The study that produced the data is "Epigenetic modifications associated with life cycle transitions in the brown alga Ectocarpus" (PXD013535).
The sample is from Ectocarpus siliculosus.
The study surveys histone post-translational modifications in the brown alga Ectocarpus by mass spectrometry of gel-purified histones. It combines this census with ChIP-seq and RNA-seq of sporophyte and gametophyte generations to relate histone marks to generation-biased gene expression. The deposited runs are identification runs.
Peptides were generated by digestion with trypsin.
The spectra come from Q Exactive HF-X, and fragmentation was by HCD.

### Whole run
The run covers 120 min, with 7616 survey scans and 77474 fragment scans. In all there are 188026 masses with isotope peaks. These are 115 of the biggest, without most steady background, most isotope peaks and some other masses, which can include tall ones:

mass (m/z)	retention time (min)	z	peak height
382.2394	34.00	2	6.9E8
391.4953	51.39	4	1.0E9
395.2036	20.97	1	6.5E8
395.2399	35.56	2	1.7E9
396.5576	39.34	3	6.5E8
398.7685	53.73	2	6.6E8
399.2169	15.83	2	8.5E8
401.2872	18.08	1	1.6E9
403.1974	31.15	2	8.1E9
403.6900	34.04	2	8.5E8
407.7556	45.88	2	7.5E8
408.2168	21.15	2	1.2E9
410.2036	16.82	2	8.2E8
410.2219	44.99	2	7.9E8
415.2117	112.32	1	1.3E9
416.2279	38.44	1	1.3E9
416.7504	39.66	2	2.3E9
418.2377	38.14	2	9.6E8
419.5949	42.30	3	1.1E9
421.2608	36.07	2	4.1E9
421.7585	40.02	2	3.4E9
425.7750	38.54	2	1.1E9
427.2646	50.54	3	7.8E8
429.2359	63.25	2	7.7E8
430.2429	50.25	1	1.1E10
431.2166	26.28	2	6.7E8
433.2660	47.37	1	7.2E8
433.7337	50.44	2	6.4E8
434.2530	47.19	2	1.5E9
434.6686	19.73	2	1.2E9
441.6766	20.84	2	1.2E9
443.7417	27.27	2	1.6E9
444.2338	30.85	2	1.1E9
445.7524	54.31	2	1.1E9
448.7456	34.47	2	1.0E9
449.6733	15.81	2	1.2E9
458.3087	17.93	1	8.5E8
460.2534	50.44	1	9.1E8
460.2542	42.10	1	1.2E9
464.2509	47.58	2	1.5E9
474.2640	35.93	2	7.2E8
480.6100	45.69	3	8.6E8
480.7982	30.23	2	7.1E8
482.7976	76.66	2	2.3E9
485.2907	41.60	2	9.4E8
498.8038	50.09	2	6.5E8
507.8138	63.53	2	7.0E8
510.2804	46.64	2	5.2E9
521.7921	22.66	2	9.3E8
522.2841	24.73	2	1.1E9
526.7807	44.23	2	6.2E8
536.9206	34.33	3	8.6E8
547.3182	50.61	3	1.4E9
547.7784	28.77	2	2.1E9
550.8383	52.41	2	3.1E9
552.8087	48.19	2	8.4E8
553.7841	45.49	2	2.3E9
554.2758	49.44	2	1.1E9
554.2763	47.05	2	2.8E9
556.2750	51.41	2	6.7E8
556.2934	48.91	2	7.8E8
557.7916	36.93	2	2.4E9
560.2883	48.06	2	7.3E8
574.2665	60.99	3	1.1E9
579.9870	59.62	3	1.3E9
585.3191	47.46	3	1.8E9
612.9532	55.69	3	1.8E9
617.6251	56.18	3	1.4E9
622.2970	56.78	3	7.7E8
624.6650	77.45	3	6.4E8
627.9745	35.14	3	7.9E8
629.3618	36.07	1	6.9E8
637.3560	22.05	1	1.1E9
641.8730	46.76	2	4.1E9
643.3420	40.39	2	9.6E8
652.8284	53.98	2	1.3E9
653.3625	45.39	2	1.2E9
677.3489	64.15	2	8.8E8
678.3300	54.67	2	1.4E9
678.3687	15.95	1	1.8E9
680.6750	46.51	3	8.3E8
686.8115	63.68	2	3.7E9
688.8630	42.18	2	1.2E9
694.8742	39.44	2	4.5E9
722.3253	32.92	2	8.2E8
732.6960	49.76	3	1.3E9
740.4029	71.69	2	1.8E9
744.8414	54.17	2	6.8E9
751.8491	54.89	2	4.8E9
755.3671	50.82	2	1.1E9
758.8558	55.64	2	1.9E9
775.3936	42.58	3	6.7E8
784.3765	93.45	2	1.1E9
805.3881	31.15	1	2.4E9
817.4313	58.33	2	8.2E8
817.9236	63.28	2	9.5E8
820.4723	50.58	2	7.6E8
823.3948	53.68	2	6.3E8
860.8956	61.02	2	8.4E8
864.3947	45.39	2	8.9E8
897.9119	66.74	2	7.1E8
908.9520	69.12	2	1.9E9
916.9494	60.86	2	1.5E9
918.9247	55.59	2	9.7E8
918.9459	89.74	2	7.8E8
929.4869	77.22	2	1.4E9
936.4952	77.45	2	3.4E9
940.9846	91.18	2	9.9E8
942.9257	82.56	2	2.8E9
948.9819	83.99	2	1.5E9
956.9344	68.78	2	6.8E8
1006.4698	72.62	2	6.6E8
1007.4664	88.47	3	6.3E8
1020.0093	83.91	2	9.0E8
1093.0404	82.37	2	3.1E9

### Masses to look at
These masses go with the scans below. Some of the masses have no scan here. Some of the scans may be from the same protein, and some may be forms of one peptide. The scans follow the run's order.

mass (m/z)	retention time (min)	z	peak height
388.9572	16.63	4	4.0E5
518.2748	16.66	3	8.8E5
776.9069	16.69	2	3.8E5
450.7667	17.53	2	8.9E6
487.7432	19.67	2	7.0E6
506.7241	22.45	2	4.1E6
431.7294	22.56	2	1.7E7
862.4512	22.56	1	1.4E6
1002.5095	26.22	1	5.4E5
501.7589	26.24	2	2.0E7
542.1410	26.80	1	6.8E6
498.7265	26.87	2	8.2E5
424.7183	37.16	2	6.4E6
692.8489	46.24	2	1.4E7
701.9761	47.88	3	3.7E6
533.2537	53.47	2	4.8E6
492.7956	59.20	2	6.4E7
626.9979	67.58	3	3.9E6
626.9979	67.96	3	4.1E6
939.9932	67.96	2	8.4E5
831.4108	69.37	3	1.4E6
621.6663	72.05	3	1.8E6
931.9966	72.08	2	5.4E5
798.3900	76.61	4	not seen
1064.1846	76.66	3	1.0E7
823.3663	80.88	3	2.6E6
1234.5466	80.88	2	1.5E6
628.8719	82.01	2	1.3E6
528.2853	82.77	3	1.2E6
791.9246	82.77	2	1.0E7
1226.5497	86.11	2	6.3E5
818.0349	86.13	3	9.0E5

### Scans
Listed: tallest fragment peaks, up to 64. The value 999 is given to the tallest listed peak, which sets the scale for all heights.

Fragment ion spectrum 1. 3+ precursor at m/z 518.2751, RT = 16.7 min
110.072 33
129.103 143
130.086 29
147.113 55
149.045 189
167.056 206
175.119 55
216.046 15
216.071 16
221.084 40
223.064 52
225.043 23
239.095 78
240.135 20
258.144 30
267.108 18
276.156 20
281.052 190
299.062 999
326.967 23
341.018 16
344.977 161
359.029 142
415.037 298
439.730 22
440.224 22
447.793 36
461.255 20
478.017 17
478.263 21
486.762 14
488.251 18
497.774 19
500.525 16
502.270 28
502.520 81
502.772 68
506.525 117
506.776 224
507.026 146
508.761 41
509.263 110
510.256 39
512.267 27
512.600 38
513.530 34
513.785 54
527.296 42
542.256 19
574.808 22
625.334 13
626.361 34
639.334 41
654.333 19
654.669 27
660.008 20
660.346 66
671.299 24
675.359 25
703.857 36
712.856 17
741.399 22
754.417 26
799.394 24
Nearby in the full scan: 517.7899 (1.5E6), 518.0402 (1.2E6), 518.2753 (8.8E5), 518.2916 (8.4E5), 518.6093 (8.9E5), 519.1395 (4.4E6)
Top candidate: IREQVQKEHEEK (prob. 90%)
Identified fragments:
110.07	imm(H)
129.10	y(1)-H2O
130.09	y(1)-NH3
147.11	y(1)
258.14	y(2)-H2O
276.16	y(2)
497.77	b(8)-NH3++
512.27	p-H2O+++
512.60	p-NH3+++
527.30	b(4)
542.26	y(4)
574.81	b(9)++
626.36	b(5)
639.33	b(10)++
671.30	y(5)
703.86	b(11)++
754.42	b(6)
799.39	y(6)

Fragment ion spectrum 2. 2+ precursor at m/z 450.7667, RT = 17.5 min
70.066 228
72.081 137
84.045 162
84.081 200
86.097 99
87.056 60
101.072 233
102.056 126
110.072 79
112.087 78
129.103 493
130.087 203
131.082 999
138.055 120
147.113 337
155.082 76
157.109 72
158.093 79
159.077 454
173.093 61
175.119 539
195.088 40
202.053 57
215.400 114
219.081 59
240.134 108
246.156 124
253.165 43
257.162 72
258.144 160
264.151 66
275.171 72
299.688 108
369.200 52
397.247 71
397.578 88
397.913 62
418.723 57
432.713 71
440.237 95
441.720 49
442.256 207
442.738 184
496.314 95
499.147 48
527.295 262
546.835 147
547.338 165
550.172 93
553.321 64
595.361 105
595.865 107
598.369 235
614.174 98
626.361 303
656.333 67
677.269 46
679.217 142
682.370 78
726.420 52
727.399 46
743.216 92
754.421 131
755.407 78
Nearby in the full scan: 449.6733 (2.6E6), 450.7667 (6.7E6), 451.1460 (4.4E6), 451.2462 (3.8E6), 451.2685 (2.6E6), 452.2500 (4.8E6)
Top candidate: none found

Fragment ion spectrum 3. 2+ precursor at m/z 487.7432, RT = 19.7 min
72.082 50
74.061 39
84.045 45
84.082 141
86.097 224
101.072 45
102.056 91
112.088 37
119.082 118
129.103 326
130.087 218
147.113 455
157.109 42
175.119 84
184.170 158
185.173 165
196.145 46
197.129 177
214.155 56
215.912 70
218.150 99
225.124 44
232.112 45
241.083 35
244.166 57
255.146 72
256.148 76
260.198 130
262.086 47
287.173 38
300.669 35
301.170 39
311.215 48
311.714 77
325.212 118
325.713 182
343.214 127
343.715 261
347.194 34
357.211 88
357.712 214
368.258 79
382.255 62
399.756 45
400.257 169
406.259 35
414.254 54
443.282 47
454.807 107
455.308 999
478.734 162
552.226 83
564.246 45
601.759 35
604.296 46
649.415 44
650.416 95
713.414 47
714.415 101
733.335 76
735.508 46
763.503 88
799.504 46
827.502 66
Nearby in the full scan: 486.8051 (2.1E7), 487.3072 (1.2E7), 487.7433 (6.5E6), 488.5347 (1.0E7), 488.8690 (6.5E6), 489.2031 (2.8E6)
Top candidate: QLEEQEAK (prob. 98%)
Identified fragments:
84.05	imm(E-H2O)
84.08	imm(K-NH3)
86.10	imm(L/I)
101.07	a(1)
102.06	imm(E)
129.10	y(1)-H2O
130.09	y(1)-NH3
147.11	y(1)
214.16	a(2)
218.15	y(2)
225.12	b(2)-NH3
347.19	y(3)
478.73	p-H2O++
604.30	y(5)
733.34	y(6)

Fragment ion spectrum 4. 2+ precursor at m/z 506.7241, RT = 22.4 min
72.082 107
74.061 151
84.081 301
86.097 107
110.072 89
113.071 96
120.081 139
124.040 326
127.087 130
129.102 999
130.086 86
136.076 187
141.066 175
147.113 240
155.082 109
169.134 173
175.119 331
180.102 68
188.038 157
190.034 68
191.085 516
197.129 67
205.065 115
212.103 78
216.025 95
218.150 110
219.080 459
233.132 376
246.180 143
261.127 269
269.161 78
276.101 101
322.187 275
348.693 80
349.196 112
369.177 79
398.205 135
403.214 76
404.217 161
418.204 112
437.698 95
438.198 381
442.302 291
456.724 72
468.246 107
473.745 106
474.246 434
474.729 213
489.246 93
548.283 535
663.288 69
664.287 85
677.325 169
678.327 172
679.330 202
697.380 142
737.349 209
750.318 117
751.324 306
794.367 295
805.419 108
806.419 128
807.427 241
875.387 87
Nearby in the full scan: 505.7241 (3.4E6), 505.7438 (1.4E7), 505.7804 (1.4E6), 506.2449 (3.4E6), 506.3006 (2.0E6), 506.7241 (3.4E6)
Top candidate: M[Oxidation]AGPGDSYAK (prob. 99%)
Identified fragments:
84.08	imm(K-NH3)
129.10	y(1)-H2O
130.09	y(1)-NH3
136.08	imm(Y)
147.11	y(1)
155.08	b(2)-CH4SO
191.09	a(2)
212.10	b(3)-CH4SO
218.15	y(2)
219.08	b(2)
276.10	b(3)
369.18	y(7)++
468.25	y(4)
737.35	y(7)
794.37	y(8)

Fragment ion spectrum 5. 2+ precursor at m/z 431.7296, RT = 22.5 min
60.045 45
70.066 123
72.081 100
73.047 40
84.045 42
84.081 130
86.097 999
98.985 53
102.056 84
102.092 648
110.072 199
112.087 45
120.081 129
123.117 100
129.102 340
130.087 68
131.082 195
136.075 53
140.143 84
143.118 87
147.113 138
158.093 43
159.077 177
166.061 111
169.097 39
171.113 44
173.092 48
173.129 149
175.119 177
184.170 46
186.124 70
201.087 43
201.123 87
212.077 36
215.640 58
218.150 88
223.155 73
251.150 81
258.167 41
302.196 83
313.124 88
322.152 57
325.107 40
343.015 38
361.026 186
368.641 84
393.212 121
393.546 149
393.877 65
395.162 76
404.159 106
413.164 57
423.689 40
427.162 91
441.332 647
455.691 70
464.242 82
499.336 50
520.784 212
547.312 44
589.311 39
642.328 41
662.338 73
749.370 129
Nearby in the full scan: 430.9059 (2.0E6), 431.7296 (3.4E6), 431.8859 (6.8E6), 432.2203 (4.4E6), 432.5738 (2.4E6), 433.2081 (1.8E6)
Top candidate: ISDETVAK (prob. 99%)
Identified fragments:
60.05	imm(S)
72.08	imm(V)
84.05	imm(E-H2O)
84.08	imm(K-NH3)
86.10	imm(L/I)
102.06	imm(E)
129.10	y(1)-H2O
130.09	y(1)-NH3
147.11	y(1)
173.13	a(2)
201.12	b(2)
218.15	y(2)
547.31	y(5)
662.34	y(6)
749.37	y(7)

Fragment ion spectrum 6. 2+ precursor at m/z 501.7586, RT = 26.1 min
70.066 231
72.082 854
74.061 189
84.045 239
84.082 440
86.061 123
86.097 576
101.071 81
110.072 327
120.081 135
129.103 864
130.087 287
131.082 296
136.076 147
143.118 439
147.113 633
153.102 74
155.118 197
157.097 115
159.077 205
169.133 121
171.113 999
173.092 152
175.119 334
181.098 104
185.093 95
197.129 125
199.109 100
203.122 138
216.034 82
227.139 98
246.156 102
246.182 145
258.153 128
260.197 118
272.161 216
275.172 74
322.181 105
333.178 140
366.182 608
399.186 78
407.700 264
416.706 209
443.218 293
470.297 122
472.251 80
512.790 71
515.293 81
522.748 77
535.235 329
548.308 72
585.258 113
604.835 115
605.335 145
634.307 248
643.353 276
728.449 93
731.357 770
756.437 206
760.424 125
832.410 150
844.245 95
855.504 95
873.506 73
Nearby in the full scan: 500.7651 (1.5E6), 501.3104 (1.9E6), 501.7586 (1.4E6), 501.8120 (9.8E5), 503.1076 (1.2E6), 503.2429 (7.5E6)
Top candidate: VATPVSDADK (prob. 99%)
Identified fragments:
70.07	imm(P)
72.08	imm(V)
74.06	imm(T)
84.08	imm(K-NH3)
129.10	y(1)-H2O
130.09	y(1)-NH3
143.12	a(2)
147.11	y(1)
153.10	b(2)-H2O
169.13	internal PV-CO
171.11	b(2)
173.09	internal AT
181.10	internal TP-H2O
197.13	internal PV
199.11	internal TP
272.16	b(3)
333.18	y(3)
366.18	y(7)++
399.19	internal PVSD
407.70	y(8)-H2O++
416.71	y(8)++
443.22	y(9)-H2O++
535.24	y(5)
634.31	y(6)
731.36	y(7)
832.41	y(8)

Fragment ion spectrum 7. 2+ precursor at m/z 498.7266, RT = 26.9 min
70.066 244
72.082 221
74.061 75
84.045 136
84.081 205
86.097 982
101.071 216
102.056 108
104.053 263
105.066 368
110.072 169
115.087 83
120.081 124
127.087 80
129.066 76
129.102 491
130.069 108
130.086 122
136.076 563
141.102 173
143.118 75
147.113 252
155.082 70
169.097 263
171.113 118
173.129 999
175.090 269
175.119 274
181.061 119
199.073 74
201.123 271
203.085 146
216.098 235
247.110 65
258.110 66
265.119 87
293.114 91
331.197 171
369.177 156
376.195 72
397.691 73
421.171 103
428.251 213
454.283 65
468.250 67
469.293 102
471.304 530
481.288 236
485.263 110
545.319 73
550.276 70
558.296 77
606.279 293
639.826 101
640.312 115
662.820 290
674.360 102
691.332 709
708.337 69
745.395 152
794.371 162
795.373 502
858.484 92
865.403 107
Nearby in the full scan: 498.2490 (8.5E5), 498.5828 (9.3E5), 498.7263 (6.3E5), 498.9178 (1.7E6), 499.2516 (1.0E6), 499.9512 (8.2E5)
Compared with scan 4, this peptide measures about 16.00 Da lighter. Shared peaks include scan 4's y(1), y(4), y(7)++ and y(8). Shifted by that mass: that scan's b(2) to 203.09.
Top candidate: MAGPGDSYAK (prob. 99%)
Identified fragments:
70.07	imm(P)
84.08	imm(K-NH3)
104.05	imm(M)
129.10	y(1)-H2O
130.09	y(1)-NH3
136.08	imm(Y)
147.11	y(1)
175.09	a(2)
201.12	y(2)-NH3
203.09	b(2)
369.18	y(7)++
397.69	y(8)++
468.25	y(4)
794.37	y(8)
865.40	y(9)
Apparently also in the isolation window: SQYEQLAEQNRK (3+), giving b(2) 216.10, y(4) 545.32, y(5) 674.36, y(6) 745.40, y(7) 858.48

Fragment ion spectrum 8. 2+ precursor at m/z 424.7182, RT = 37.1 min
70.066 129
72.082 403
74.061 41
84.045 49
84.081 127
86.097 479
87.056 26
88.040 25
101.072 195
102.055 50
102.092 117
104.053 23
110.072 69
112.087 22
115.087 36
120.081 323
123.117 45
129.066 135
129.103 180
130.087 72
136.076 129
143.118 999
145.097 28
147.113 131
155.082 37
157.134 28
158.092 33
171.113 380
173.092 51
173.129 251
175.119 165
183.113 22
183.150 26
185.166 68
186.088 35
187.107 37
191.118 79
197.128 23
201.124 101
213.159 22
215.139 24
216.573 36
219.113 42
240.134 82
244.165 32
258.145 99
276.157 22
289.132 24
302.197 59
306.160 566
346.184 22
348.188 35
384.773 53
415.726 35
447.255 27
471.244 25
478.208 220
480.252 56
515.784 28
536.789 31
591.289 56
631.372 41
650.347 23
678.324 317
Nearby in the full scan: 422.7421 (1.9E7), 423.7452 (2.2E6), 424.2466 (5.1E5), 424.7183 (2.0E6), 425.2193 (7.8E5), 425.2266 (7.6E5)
Top candidate: AVSIGDMR (prob. 75%)
Identified fragments:
72.08	imm(V)
86.10	imm(L/I)
88.04	imm(D)
104.05	imm(M)
112.09	imm(R-NH3)
143.12	a(2)
158.09	y(1)-NH3
171.11	b(2)
173.13	internal SI-CO
175.12	y(1)
183.11	internal SI-H2O
187.11	internal VS
201.12	internal SI
240.13	b(3)-H2O
258.15	b(3)
289.13	y(2)-NH3
306.16	y(2)
478.21	y(4)
591.29	y(5)
678.32	y(6)

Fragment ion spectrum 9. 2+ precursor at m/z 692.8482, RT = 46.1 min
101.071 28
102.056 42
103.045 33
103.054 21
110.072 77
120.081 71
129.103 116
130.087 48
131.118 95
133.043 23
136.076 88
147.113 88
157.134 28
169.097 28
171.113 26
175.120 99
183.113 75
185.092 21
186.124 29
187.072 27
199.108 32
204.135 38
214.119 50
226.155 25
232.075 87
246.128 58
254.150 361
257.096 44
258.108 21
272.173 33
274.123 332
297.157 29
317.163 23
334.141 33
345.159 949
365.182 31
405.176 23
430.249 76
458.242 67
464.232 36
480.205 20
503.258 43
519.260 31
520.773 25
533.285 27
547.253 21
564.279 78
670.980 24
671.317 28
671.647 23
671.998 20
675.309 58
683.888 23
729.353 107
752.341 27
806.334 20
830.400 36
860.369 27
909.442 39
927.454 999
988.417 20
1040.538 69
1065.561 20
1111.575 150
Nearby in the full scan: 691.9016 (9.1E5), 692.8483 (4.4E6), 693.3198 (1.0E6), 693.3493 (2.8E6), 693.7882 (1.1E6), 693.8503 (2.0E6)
Top candidate: IC[Carbamidomethyl]ALPTPEAQER (prob. 99%)
Identified fragments:
101.07	imm(Q)
102.06	imm(E)
133.04	imm(C(cam))
171.11	internal PT-CO
175.12	y(1)
199.11	internal PT
232.08	internal C[Carbamidomethyl]A
246.13	a(2)
258.11	internal QE
274.12	b(2)
317.16	a(3)
345.16	b(3)
365.18	y(6)++
430.25	a(4)
458.24	b(4)
464.23	y(8)++
503.26	y(4)
520.77	y(9)++
729.35	y(6)
830.40	y(7)
909.44	y(8)-H2O
927.45	y(8)
1040.54	y(9)
1111.58	y(10)

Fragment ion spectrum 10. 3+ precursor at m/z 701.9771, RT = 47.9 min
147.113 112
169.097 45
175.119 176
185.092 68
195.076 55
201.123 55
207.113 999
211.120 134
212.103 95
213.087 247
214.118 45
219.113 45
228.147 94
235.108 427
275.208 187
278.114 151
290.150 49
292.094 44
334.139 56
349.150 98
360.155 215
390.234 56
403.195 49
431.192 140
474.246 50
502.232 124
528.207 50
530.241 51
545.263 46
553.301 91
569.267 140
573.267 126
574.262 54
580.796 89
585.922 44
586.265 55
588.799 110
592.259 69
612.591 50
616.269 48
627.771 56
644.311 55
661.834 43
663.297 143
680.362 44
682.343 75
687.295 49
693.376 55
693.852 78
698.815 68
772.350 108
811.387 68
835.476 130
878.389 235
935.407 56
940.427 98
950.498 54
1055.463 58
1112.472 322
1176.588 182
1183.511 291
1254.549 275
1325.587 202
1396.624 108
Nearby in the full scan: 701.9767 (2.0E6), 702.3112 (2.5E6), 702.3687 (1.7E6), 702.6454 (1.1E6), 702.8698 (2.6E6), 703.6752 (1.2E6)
Top candidate: AYNPDFAAAAGDEEEYDKK (prob. 99%)
Identified fragments:
147.11	y(1)
185.09	internal PD-CO
207.11	a(2)
212.10	internal NP
213.09	internal PD
214.12	internal AAA
219.11	internal FA
235.11	b(2)
275.21	y(2)
278.11	internal YN
290.15	internal FAA
334.14	internal DFA
349.15	b(3)
360.16	internal PDF
390.23	y(3)
431.19	internal PDFA
502.23	internal PDFAA
553.30	y(4)
573.27	internal PDFAAA
592.26	y(10)++
663.30	y(12)++
682.34	y(5)
698.82	y(13)++
772.35	y(14)++
811.39	y(6)
878.39	y(16)++
935.41	y(17)++
940.43	y(7)
1055.46	y(8)
1112.47	y(9)
1183.51	y(10)
1254.55	y(11)
1325.59	y(12)
1396.62	y(13)

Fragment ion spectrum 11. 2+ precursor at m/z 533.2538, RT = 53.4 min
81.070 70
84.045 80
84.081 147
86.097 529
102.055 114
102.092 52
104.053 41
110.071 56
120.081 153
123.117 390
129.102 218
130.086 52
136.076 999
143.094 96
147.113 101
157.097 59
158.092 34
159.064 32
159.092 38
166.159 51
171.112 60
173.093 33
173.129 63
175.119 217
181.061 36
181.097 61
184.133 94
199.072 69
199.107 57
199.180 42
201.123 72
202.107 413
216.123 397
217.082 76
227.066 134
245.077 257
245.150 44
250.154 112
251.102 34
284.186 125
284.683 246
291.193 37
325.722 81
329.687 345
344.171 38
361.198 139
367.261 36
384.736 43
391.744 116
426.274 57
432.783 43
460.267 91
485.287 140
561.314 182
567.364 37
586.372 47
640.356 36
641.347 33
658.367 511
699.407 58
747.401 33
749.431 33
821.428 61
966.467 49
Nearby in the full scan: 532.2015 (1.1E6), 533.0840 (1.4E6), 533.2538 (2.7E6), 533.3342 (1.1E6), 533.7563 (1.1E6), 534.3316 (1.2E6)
Top candidate: EDYPTVWR (prob. 99%)
Identified fragments:
84.05	imm(E-H2O)
102.06	a(1)
136.08	imm(Y)
158.09	y(1)-NH3
159.09	imm(W)
171.11	internal PT-CO
173.13	internal TV-CO
175.12	y(1)
181.10	internal PT-H2O
199.11	internal PT
201.12	internal TV
217.08	a(2)
227.07	b(2)-H2O
245.08	b(2)
329.69	y(5)++
344.17	y(2)-NH3
361.20	y(2)
460.27	y(3)
561.31	y(4)
640.36	y(5)-H2O
641.35	y(5)-NH3
658.37	y(5)
821.43	y(6)

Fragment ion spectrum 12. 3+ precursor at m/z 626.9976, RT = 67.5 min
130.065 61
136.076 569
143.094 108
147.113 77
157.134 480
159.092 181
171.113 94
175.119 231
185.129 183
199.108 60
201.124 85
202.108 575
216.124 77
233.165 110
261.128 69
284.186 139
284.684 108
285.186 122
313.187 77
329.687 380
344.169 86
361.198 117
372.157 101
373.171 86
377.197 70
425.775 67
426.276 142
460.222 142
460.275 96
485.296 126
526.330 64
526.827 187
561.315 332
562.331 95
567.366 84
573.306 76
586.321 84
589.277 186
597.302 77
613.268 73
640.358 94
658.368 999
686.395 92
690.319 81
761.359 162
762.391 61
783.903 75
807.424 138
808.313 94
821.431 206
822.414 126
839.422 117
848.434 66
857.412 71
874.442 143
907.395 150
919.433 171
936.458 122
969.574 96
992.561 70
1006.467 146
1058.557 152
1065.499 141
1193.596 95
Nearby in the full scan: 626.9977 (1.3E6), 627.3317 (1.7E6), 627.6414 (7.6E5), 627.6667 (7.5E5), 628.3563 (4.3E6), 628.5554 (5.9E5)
Against scan 11, the neutral mass is about 813.48 Da heavier. Recurring here: scan 11's y(1), y(2), y(4), y(5), y(5)++ and y(6). Moved by the same mass: scan 11's b(2) to 1058.56 (b(9) here).
Top candidate: ALQM[Oxidation]LLKEDYPTVWR (prob. 99%)
Identified fragments:
136.08	imm(Y)
157.13	a(2)
159.09	imm(W)
171.11	internal PT-CO
175.12	y(1)
185.13	b(2)
199.11	internal PT
201.12	internal TV
261.13	internal M[Oxidation]L
313.19	b(3)
329.69	y(5)++
344.17	y(2)-NH3
361.20	y(2)
373.17	internal KED
460.22	b(4)
561.32	y(4)
573.31	b(5)
597.30	y(9)++
640.36	y(5)-H2O
658.37	y(5)
686.40	b(6)
783.90	y(12)++
821.43	y(6)
839.42	y(13)-NH3++
919.43	y(7)-NH3
936.46	y(7)
1058.56	b(9)
1065.50	y(8)
1193.60	y(9)

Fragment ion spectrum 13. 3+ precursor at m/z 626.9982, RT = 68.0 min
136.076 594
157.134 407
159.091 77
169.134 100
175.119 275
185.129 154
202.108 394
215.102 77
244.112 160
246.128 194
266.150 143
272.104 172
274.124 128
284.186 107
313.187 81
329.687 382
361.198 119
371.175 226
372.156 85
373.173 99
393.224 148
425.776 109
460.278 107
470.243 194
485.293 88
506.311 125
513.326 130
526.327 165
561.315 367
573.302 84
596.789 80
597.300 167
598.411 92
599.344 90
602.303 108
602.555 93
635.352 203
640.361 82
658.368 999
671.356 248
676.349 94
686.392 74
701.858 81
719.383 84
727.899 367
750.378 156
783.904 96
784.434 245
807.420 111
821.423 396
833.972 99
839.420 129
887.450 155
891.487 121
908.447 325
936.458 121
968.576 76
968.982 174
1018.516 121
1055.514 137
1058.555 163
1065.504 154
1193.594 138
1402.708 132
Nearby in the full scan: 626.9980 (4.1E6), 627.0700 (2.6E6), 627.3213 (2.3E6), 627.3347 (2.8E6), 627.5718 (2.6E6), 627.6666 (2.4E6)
The same precursor as scan 12 and at about the same time. The peaks in common include that scan's y(5), y(5)++, y(6), y(7), y(8), y(9), y(9)++ and y(12)++.
Top candidate: ALQM[Oxidation]LLKEDYPTVWR (prob. 99%)
Identified fragments:
136.08	imm(Y)
157.13	a(2)
159.09	imm(W)
175.12	y(1)
185.13	b(2)
313.19	b(3)
329.69	y(5)++
361.20	y(2)
373.17	internal KED
561.32	y(4)
573.30	b(5)
597.30	y(9)++
602.30	b(10)-H2O++
640.36	y(5)-H2O
658.37	y(5)
686.39	b(6)
783.90	y(12)++
821.42	y(6)
839.42	y(13)-NH3++
936.46	y(7)
1058.56	b(9)
1065.50	y(8)
1193.59	y(9)

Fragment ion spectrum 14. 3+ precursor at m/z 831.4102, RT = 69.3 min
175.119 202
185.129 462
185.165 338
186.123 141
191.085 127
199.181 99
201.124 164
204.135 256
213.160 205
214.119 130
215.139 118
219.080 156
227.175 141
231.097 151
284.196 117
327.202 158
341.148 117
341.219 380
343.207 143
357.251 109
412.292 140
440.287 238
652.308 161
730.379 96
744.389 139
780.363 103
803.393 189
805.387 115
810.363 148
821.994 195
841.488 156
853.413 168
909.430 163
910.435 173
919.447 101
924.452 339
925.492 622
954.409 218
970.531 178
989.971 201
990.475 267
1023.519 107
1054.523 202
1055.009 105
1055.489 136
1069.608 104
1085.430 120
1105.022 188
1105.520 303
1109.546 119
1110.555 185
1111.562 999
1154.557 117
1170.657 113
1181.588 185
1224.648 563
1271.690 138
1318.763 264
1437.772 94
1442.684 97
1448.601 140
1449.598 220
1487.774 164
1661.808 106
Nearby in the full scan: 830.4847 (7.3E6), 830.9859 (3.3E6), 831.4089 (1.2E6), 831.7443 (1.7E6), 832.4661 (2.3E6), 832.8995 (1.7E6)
Top candidate: ALVTEMWC[Propionamide]SETTVEGRPVLDGK (prob. 90%)
Identified fragments:
185.13	b(2)
186.12	y(2)-H2O
204.14	y(2)
284.20	b(3)
744.39	y(14)++
841.49	y(8)
924.45	y(16)++
970.53	y(9)
989.97	y(17)++
990.48	y(17)++ iso1
1069.61	y(10)
1105.02	y(19)++
1105.52	y(19)++ iso1
1154.56	y(20)++
1170.66	y(11)
1271.69	y(12)
1487.77	y(14)
1661.81	y(15)

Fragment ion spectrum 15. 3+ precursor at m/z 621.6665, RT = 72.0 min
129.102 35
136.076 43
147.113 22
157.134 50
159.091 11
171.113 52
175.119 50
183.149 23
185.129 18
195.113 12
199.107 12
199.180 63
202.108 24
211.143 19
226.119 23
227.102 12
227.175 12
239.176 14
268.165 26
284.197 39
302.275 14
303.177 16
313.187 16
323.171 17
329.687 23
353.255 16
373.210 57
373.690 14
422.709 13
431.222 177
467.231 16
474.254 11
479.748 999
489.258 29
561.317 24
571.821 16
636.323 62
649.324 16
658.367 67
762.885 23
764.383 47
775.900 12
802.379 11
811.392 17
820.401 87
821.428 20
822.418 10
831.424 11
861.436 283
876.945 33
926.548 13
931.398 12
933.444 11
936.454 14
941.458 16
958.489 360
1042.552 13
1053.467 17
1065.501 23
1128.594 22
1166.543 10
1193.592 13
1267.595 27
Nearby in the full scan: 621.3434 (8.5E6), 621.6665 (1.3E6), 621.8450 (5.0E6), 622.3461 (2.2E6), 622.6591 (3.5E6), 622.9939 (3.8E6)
Compared with scan 12, this peptide measures about 15.99 Da lighter. Recurring here: scan 12's y(1), y(4), y(5), y(5)++, y(6), y(7), y(8) and y(9). Moved by the same mass, divided by the ion's charge: that scan's b(9) to 1042.55, y(12)++ to 775.90.
Top candidate: ALQMLLKEDYPTVWR (prob. 90%)
Identified fragments:
136.08	imm(Y)
157.13	a(2)
159.09	imm(W)
175.12	y(1)
185.13	b(2)
313.19	b(3)
329.69	y(5)++
561.32	y(4)
658.37	y(5)
775.90	y(12)++
821.43	y(6)
831.42	y(13)-NH3++
936.45	y(7)
1042.55	b(9)
1065.50	y(8)
1193.59	y(9)
Apparently also in the isolation window: LGLPPQFWQR (2+), giving b(2) 171.11, b(3) 284.20, y(2) 303.18, y(3) 489.26, y(4) 636.32, y(5) 764.38, y(6) 861.44, y(7) 958.49, y(9) 1128.59

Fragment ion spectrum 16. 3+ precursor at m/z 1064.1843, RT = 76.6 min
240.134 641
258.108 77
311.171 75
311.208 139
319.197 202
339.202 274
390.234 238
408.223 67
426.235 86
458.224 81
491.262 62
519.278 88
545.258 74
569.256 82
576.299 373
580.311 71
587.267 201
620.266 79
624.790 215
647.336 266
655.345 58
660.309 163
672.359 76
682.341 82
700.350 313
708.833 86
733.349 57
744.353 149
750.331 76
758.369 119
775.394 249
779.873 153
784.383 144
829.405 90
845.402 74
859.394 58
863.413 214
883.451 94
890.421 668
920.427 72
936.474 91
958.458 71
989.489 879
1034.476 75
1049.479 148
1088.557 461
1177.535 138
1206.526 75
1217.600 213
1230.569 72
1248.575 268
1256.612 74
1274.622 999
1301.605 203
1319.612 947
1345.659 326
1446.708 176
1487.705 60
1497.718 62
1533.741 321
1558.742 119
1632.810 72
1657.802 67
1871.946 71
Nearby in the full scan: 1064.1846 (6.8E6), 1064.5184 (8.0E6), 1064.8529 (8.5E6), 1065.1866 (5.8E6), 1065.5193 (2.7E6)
Top candidate: LGSAEEIYGEQAAPAAVSTAGEVVDQAGEATAK (prob. 99%)
Identified fragments:
240.13	b(3)-H2O
258.11	internal EQ
311.17	b(4)-H2O
319.20	y(3)
339.20	internal PAAV
390.23	y(4)
426.24	internal PAAVS
458.22	b(5)
519.28	y(5)
569.26	b(6)-H2O
576.30	y(6)
587.27	b(6)
647.34	y(7)
672.36	a(7)
682.34	b(7)-H2O
700.35	b(7)
758.37	y(8)-NH3
775.39	y(8)
845.40	b(8)-H2O
863.41	b(8)
890.42	y(9)
936.47	y(20)++
989.49	y(10)
1049.48	b(10)
1088.56	y(11)
1177.54	b(11)
1217.60	y(12)
1230.57	b(12)-H2O
1248.58	b(12)
1256.61	y(13)-H2O
1274.62	y(13)
1301.61	b(13)-H2O
1319.61	b(13)
1345.66	y(14)
1446.71	y(15)
1487.71	b(15)
1533.74	y(16)
1558.74	b(16)
1632.81	y(17)
1657.80	b(17)
1871.95	y(20)

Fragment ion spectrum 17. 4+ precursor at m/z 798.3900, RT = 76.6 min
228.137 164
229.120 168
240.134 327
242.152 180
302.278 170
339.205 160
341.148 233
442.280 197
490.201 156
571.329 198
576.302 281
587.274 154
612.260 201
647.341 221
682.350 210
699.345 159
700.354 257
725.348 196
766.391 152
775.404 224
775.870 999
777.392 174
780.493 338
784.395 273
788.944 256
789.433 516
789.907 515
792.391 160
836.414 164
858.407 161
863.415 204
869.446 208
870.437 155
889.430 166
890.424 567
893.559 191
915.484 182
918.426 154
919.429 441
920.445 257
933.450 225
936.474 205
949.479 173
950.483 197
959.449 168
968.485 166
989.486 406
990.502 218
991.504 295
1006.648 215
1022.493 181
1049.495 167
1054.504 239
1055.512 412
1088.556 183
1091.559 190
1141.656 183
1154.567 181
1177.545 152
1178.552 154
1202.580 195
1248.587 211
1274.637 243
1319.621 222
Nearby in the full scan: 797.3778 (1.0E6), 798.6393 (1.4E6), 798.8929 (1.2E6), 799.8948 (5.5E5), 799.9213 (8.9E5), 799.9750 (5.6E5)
Same neutral mass as scan 16, in a different charge state and at about the same time. Shared peaks include scan 16's y(6), y(7), y(8), y(9), y(10), y(11), y(13) and y(20)++.
Top candidate: LGSAEEIYGEQAAPAAVSTAGEVVDQAGEATAK (prob. 90%)
Identified fragments:
240.13	b(3)-H2O
242.15	internal AAV
339.21	internal PAAV
576.30	y(6)
587.27	b(6)
647.34	y(7)
682.35	b(7)-H2O
700.35	b(7)
775.40	y(8)
863.42	b(8)
890.42	y(9)
920.45	b(9)
936.47	y(20)++
989.49	y(10)
1049.50	b(10)
1088.56	y(11)
1177.55	b(11)
1178.55	b(11) iso1
1248.59	b(12)
1274.64	y(13)
1319.62	b(13)

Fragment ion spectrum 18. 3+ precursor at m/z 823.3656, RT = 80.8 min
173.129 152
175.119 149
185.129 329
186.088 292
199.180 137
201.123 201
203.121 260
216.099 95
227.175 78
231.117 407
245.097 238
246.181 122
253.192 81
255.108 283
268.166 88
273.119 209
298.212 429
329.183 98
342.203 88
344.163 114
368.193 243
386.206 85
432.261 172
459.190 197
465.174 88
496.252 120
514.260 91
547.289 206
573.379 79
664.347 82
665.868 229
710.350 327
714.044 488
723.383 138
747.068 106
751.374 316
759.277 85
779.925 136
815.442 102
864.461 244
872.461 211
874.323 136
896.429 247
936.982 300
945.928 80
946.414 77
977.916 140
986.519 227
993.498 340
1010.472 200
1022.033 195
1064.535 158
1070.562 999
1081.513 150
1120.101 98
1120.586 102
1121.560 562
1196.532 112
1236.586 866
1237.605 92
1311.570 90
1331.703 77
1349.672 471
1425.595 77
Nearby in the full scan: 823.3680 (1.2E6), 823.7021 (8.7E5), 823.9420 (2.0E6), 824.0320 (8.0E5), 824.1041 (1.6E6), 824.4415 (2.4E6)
Top candidate: GQSIQPM[Oxidation]VDANDDANWYDWVK (prob. 99%)
Identified fragments:
186.09	b(2)
246.18	y(2)
255.11	b(3)-H2O
273.12	b(3)
329.18	internal QSI
344.16	internal PM[Oxidation]V
368.19	b(4)-H2O
386.21	b(4)
432.26	y(3)
459.19	internal PM[Oxidation]VD
465.17	internal WYD
496.25	b(5)-H2O
514.26	b(5)
547.29	y(4)
710.35	y(5)
896.43	y(6)
977.92	y(16)++
1010.47	y(7)
1081.51	y(8)
1196.53	y(9)
1311.57	y(10)
1425.60	y(11)

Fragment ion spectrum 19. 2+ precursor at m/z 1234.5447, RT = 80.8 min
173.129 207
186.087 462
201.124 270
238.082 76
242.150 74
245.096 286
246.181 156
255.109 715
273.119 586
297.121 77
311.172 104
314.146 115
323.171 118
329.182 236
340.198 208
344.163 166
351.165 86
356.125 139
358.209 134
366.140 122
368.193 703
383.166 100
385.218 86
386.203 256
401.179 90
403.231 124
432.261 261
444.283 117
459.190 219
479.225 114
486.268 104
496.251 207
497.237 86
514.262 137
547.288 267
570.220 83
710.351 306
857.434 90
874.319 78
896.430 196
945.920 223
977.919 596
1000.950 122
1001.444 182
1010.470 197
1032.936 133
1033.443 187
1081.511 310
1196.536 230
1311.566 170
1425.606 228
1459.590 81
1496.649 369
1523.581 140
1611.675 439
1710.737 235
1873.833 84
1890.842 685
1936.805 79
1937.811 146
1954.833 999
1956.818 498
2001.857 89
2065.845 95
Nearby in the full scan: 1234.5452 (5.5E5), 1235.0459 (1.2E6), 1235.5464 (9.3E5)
The same neutral mass as scan 18, in a different charge state and at about the same time. Shared peaks include that scan's y(5), y(6), y(7), y(8), y(9), y(10), y(11) and y(16)++.
Top candidate: GQSIQPM[Oxidation]VDANDDANWYDWVK (prob. 99%)
Identified fragments:
173.13	internal SI-CO
186.09	b(2)
201.12	internal SI
242.15	internal IQ
245.10	internal PM[Oxidation]
246.18	y(2)
255.11	b(3)-H2O
273.12	b(3)
311.17	internal QSI-H2O
329.18	internal QSI
344.16	internal PM[Oxidation]V
358.21	a(4)
368.19	b(4)-H2O
386.20	b(4)
432.26	y(3)
459.19	internal PM[Oxidation]VD
486.27	a(5)
496.25	b(5)-H2O
497.24	b(5)-NH3
514.26	b(5)
547.29	y(4)
710.35	y(5)
896.43	y(6)
945.92	y(16)-CH4SO++
977.92	y(16)++
1010.47	y(7)
1032.94	y(17)-H2O++
1033.44	y(17)-NH3++
1081.51	y(8)
1196.54	y(9)
1311.57	y(10)
1425.61	y(11)
1496.65	y(12)
1611.68	y(13)
1710.74	y(14)
1890.84	y(16)-CH4SO
1936.81	y(16)-H2O
1937.81	y(16)-NH3
1954.83	y(16)
2065.85	y(17)-NH3

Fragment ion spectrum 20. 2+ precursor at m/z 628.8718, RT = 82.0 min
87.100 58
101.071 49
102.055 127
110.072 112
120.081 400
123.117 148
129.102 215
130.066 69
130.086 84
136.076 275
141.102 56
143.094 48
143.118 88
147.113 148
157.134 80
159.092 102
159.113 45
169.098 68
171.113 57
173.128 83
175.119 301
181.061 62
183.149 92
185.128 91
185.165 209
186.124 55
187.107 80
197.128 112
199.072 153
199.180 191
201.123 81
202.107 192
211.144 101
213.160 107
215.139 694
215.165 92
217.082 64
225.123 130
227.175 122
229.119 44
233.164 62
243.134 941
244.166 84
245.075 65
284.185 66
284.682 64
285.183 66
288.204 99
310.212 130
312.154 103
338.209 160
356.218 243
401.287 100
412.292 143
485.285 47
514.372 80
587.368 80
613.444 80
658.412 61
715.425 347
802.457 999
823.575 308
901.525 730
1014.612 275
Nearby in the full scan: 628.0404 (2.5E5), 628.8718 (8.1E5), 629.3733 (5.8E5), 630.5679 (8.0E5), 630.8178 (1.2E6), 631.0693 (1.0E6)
Top candidate: ELIVSGAWLIR (prob. 99%)
Identified fragments:
102.06	a(1)
159.09	imm(W)
159.11	internal VS-CO
169.10	internal VS-H2O
175.12	y(1)
185.17	internal IV-CO
187.11	internal VS
199.18	internal LI-CO
213.16	internal IV
215.14	a(2)
225.12	b(2)-H2O
227.18	internal LI
243.13	b(2)
288.20	y(2)
338.21	b(3)-H2O
356.22	b(3)
401.29	y(3)
587.37	y(4)
715.43	y(6)
802.46	y(7)
901.53	y(8)
1014.61	y(9)

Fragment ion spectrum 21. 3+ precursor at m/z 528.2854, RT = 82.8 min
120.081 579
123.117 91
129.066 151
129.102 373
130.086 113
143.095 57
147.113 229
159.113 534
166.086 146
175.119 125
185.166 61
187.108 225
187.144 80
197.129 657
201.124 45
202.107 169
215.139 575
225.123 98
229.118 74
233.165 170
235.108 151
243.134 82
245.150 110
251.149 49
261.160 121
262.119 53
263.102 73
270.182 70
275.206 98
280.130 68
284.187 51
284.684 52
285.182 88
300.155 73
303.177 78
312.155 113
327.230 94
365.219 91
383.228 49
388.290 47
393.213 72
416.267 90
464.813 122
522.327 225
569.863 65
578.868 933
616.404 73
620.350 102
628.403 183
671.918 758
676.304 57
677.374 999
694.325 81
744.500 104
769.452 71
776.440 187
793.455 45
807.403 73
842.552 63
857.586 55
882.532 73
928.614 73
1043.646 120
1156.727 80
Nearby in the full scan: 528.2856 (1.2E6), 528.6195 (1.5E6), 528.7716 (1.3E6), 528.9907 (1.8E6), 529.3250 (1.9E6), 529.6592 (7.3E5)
Top candidate: LFMTSNLVGGFIQR (prob. 99%)
Identified fragments:
120.08	imm(F)
175.12	y(1)
233.17	a(2)
261.16	b(2)
262.12	internal GGF
270.18	internal LVG
303.18	y(2)
620.35	y(5)
676.30	b(6)-H2O
677.37	y(6)
694.33	b(6)
776.44	y(7)
807.40	b(7)
Apparently also in the isolation window: EISVLDALKEVLKK (3+), giving y(1) 147.11, b(2) 243.13, y(2) 275.21, y(3) 388.29, y(5) 616.40, y(6) 744.50, y(7) 857.59, y(8) 928.61, y(9) 1043.65, y(10) 1156.73

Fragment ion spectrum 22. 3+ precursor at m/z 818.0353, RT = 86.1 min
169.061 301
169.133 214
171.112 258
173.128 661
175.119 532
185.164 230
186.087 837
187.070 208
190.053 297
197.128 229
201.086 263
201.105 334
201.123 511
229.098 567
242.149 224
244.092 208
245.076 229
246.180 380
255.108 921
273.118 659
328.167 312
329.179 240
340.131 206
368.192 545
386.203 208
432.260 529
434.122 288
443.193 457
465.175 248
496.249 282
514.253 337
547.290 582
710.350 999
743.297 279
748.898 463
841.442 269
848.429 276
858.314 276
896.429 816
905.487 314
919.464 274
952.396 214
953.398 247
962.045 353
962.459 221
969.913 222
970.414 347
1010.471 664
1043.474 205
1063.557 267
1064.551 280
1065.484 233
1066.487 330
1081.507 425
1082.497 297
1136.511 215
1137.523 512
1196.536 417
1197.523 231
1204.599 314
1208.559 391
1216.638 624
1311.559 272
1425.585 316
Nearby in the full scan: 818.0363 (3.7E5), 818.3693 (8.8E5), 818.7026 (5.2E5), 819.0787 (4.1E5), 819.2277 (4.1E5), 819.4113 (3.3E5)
Relative to scan 19, this peptide measures about 15.99 Da lighter. Recurring here: that scan's y(3), y(4), y(5), y(6), y(7), y(8), y(9) and y(10). Moved by the same mass, divided by the ion's charge: that scan's y(16)++ to 969.91.
Top candidate: GQSIQPMVDANDDANWYDWVK (prob. 99%)
Identified fragments:
169.06	b(2)-NH3
173.13	internal SI-CO
186.09	b(2)
187.07	internal DA
201.11	internal PM-CO
201.12	internal SI
229.10	internal PM
242.15	internal IQ
246.18	y(2)
255.11	b(3)-H2O
273.12	b(3)
328.17	internal PMV
329.18	internal QSI
368.19	b(4)-H2O
386.20	b(4)
432.26	y(3)
443.19	internal PMVD
465.18	internal WYD
496.25	b(5)-H2O
547.29	y(4)
710.35	y(5)
896.43	y(6)
969.91	y(16)++
970.41	y(16)++ iso1
1010.47	y(7)
1081.51	y(8)
1196.54	y(9)
1311.56	y(10)

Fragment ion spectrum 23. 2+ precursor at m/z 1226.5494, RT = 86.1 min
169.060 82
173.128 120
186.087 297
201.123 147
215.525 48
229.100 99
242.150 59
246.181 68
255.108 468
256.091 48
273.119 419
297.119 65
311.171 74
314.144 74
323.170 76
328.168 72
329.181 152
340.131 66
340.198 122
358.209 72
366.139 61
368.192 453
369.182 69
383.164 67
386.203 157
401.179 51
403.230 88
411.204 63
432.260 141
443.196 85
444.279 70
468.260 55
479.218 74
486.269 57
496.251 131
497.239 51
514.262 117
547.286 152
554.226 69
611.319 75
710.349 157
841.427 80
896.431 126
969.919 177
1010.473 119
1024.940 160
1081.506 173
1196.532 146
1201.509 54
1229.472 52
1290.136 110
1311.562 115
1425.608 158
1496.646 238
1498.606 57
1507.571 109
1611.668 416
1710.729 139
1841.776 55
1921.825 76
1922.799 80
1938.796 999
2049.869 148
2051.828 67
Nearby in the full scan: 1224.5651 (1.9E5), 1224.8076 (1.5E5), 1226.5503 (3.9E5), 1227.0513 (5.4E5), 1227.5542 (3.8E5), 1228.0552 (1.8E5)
The same neutral mass as scan 22, in a different charge state and at about the same time. Recurring here: that scan's y(4), y(5), y(6), y(7), y(8), y(9), y(10) and y(16)++.
Top candidate: GQSIQPMVDANDDANWYDWVK (prob. 99%)
Identified fragments:
169.06	b(2)-NH3
173.13	internal SI-CO
186.09	b(2)
201.12	internal SI
229.10	internal PM
242.15	internal IQ
246.18	y(2)
255.11	b(3)-H2O
256.09	b(3)-NH3
273.12	b(3)
311.17	internal QSI-H2O
328.17	internal PMV
329.18	internal QSI
358.21	a(4)
368.19	b(4)-H2O
386.20	b(4)
401.18	internal DWV
432.26	y(3)
443.20	internal PMVD
486.27	a(5)
496.25	b(5)-H2O
497.24	b(5)-NH3
514.26	b(5)
547.29	y(4)
611.32	b(6)
710.35	y(5)
841.43	b(8)
896.43	y(6)
969.92	y(16)++
1010.47	y(7)
1024.94	y(17)-H2O++
1081.51	y(8)
1196.53	y(9)
1311.56	y(10)
1425.61	y(11)
1496.65	y(12)
1611.67	y(13)
1710.73	y(14)
1841.78	y(15)
2049.87	y(17)-NH3

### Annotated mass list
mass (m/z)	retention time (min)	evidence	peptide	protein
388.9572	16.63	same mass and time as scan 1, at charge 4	IREQVQKEHEEK	MscS Mechanosensitive ion channel (D8LDI5)
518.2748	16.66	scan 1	IREQVQKEHEEK	MscS Mechanosensitive ion channel (D8LDI5)
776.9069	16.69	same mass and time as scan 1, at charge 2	IREQVQKEHEEK	MscS Mechanosensitive ion channel (D8LDI5)
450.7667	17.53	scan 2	unknown	-
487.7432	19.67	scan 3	QLEEQEAK	MscS Mechanosensitive ion channel (D8LDI5)
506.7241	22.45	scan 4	M[Oxidation]AGPGDSYAK	MscS Mechanosensitive ion channel (D8LDI5)
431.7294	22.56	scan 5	ISDETVAK	MscS Mechanosensitive ion channel (D8LDI5)
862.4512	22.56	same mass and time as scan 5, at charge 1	ISDETVAK	MscS Mechanosensitive ion channel (D8LDI5)
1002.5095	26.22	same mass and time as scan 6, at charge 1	VATPVSDADK	EEF1Bgamma
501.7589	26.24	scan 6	VATPVSDADK	EEF1Bgamma
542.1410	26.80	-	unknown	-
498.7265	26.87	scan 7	MAGPGDSYAK	MscS Mechanosensitive ion channel (D8LDI5)
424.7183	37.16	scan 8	AVSIGDMR (uncertain)	MscS Mechanosensitive ion channel (D8LDI5), if the peptide is right
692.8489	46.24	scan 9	IC[Carbamidomethyl]ALPTPEAQER	MscS Mechanosensitive ion channel (D8LDI5)
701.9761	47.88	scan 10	AYNPDFAAAAGDEEEYDKK	MscS Mechanosensitive ion channel (D8LDI5)
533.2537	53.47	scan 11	EDYPTVWR	MscS Mechanosensitive ion channel (D8LDI5)
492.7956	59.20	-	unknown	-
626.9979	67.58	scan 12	ALQM[Oxidation]LLKEDYPTVWR	MscS Mechanosensitive ion channel (D8LDI5)
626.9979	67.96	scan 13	ALQM[Oxidation]LLKEDYPTVWR	MscS Mechanosensitive ion channel (D8LDI5)
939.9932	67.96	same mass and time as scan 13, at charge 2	ALQM[Oxidation]LLKEDYPTVWR	MscS Mechanosensitive ion channel (D8LDI5)
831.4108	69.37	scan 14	ALVTEMWC[Propionamide]SETTVEGRPVLDGK	EEF1Bgamma
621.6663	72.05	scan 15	ALQMLLKEDYPTVWR	MscS Mechanosensitive ion channel (D8LDI5)
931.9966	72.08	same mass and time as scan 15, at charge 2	ALQMLLKEDYPTVWR	MscS Mechanosensitive ion channel (D8LDI5)
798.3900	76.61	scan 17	LGSAEEIYGEQAAPAAVSTAGEVVDQAGEATAK	MscS Mechanosensitive ion channel (D8LDI5)
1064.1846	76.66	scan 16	LGSAEEIYGEQAAPAAVSTAGEVVDQAGEATAK	MscS Mechanosensitive ion channel (D8LDI5)
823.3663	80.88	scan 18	GQSIQPM[Oxidation]VDANDDANWYDWVK	EEF1Bgamma
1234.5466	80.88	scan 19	GQSIQPM[Oxidation]VDANDDANWYDWVK	EEF1Bgamma
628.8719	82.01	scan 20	ELIVSGAWLIR	EEF1Bgamma
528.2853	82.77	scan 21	LFMTSNLVGGFIQR	EEF1Bgamma
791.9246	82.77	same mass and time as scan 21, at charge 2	LFMTSNLVGGFIQR	EEF1Bgamma
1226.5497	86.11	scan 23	GQSIQPMVDANDDANWYDWVK	EEF1Bgamma
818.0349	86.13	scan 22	GQSIQPMVDANDDANWYDWVK	EEF1Bgamma

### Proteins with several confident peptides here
- Scans 1, 3, 4, 5, 7, 9, 10, 11, 12, 13, 15, 16 and 17: 9 peptides of MscS Mechanosensitive ion channel (Esi_0012_0102, D8LDI5). These scans cover residues 3-10, 15-59, 74-108, 212-221 and 225-243 of its 338 residues. Scan 8 may belong here too.
- Scans 6, 14, 18, 19, 20, 21, 22 and 23: 5 peptides of Eukaryotic elongation factor-1 B gamma (EEF1Bgamma, D7G6C4). These scans cover residues 320-333 and 354-417 of its 420 residues.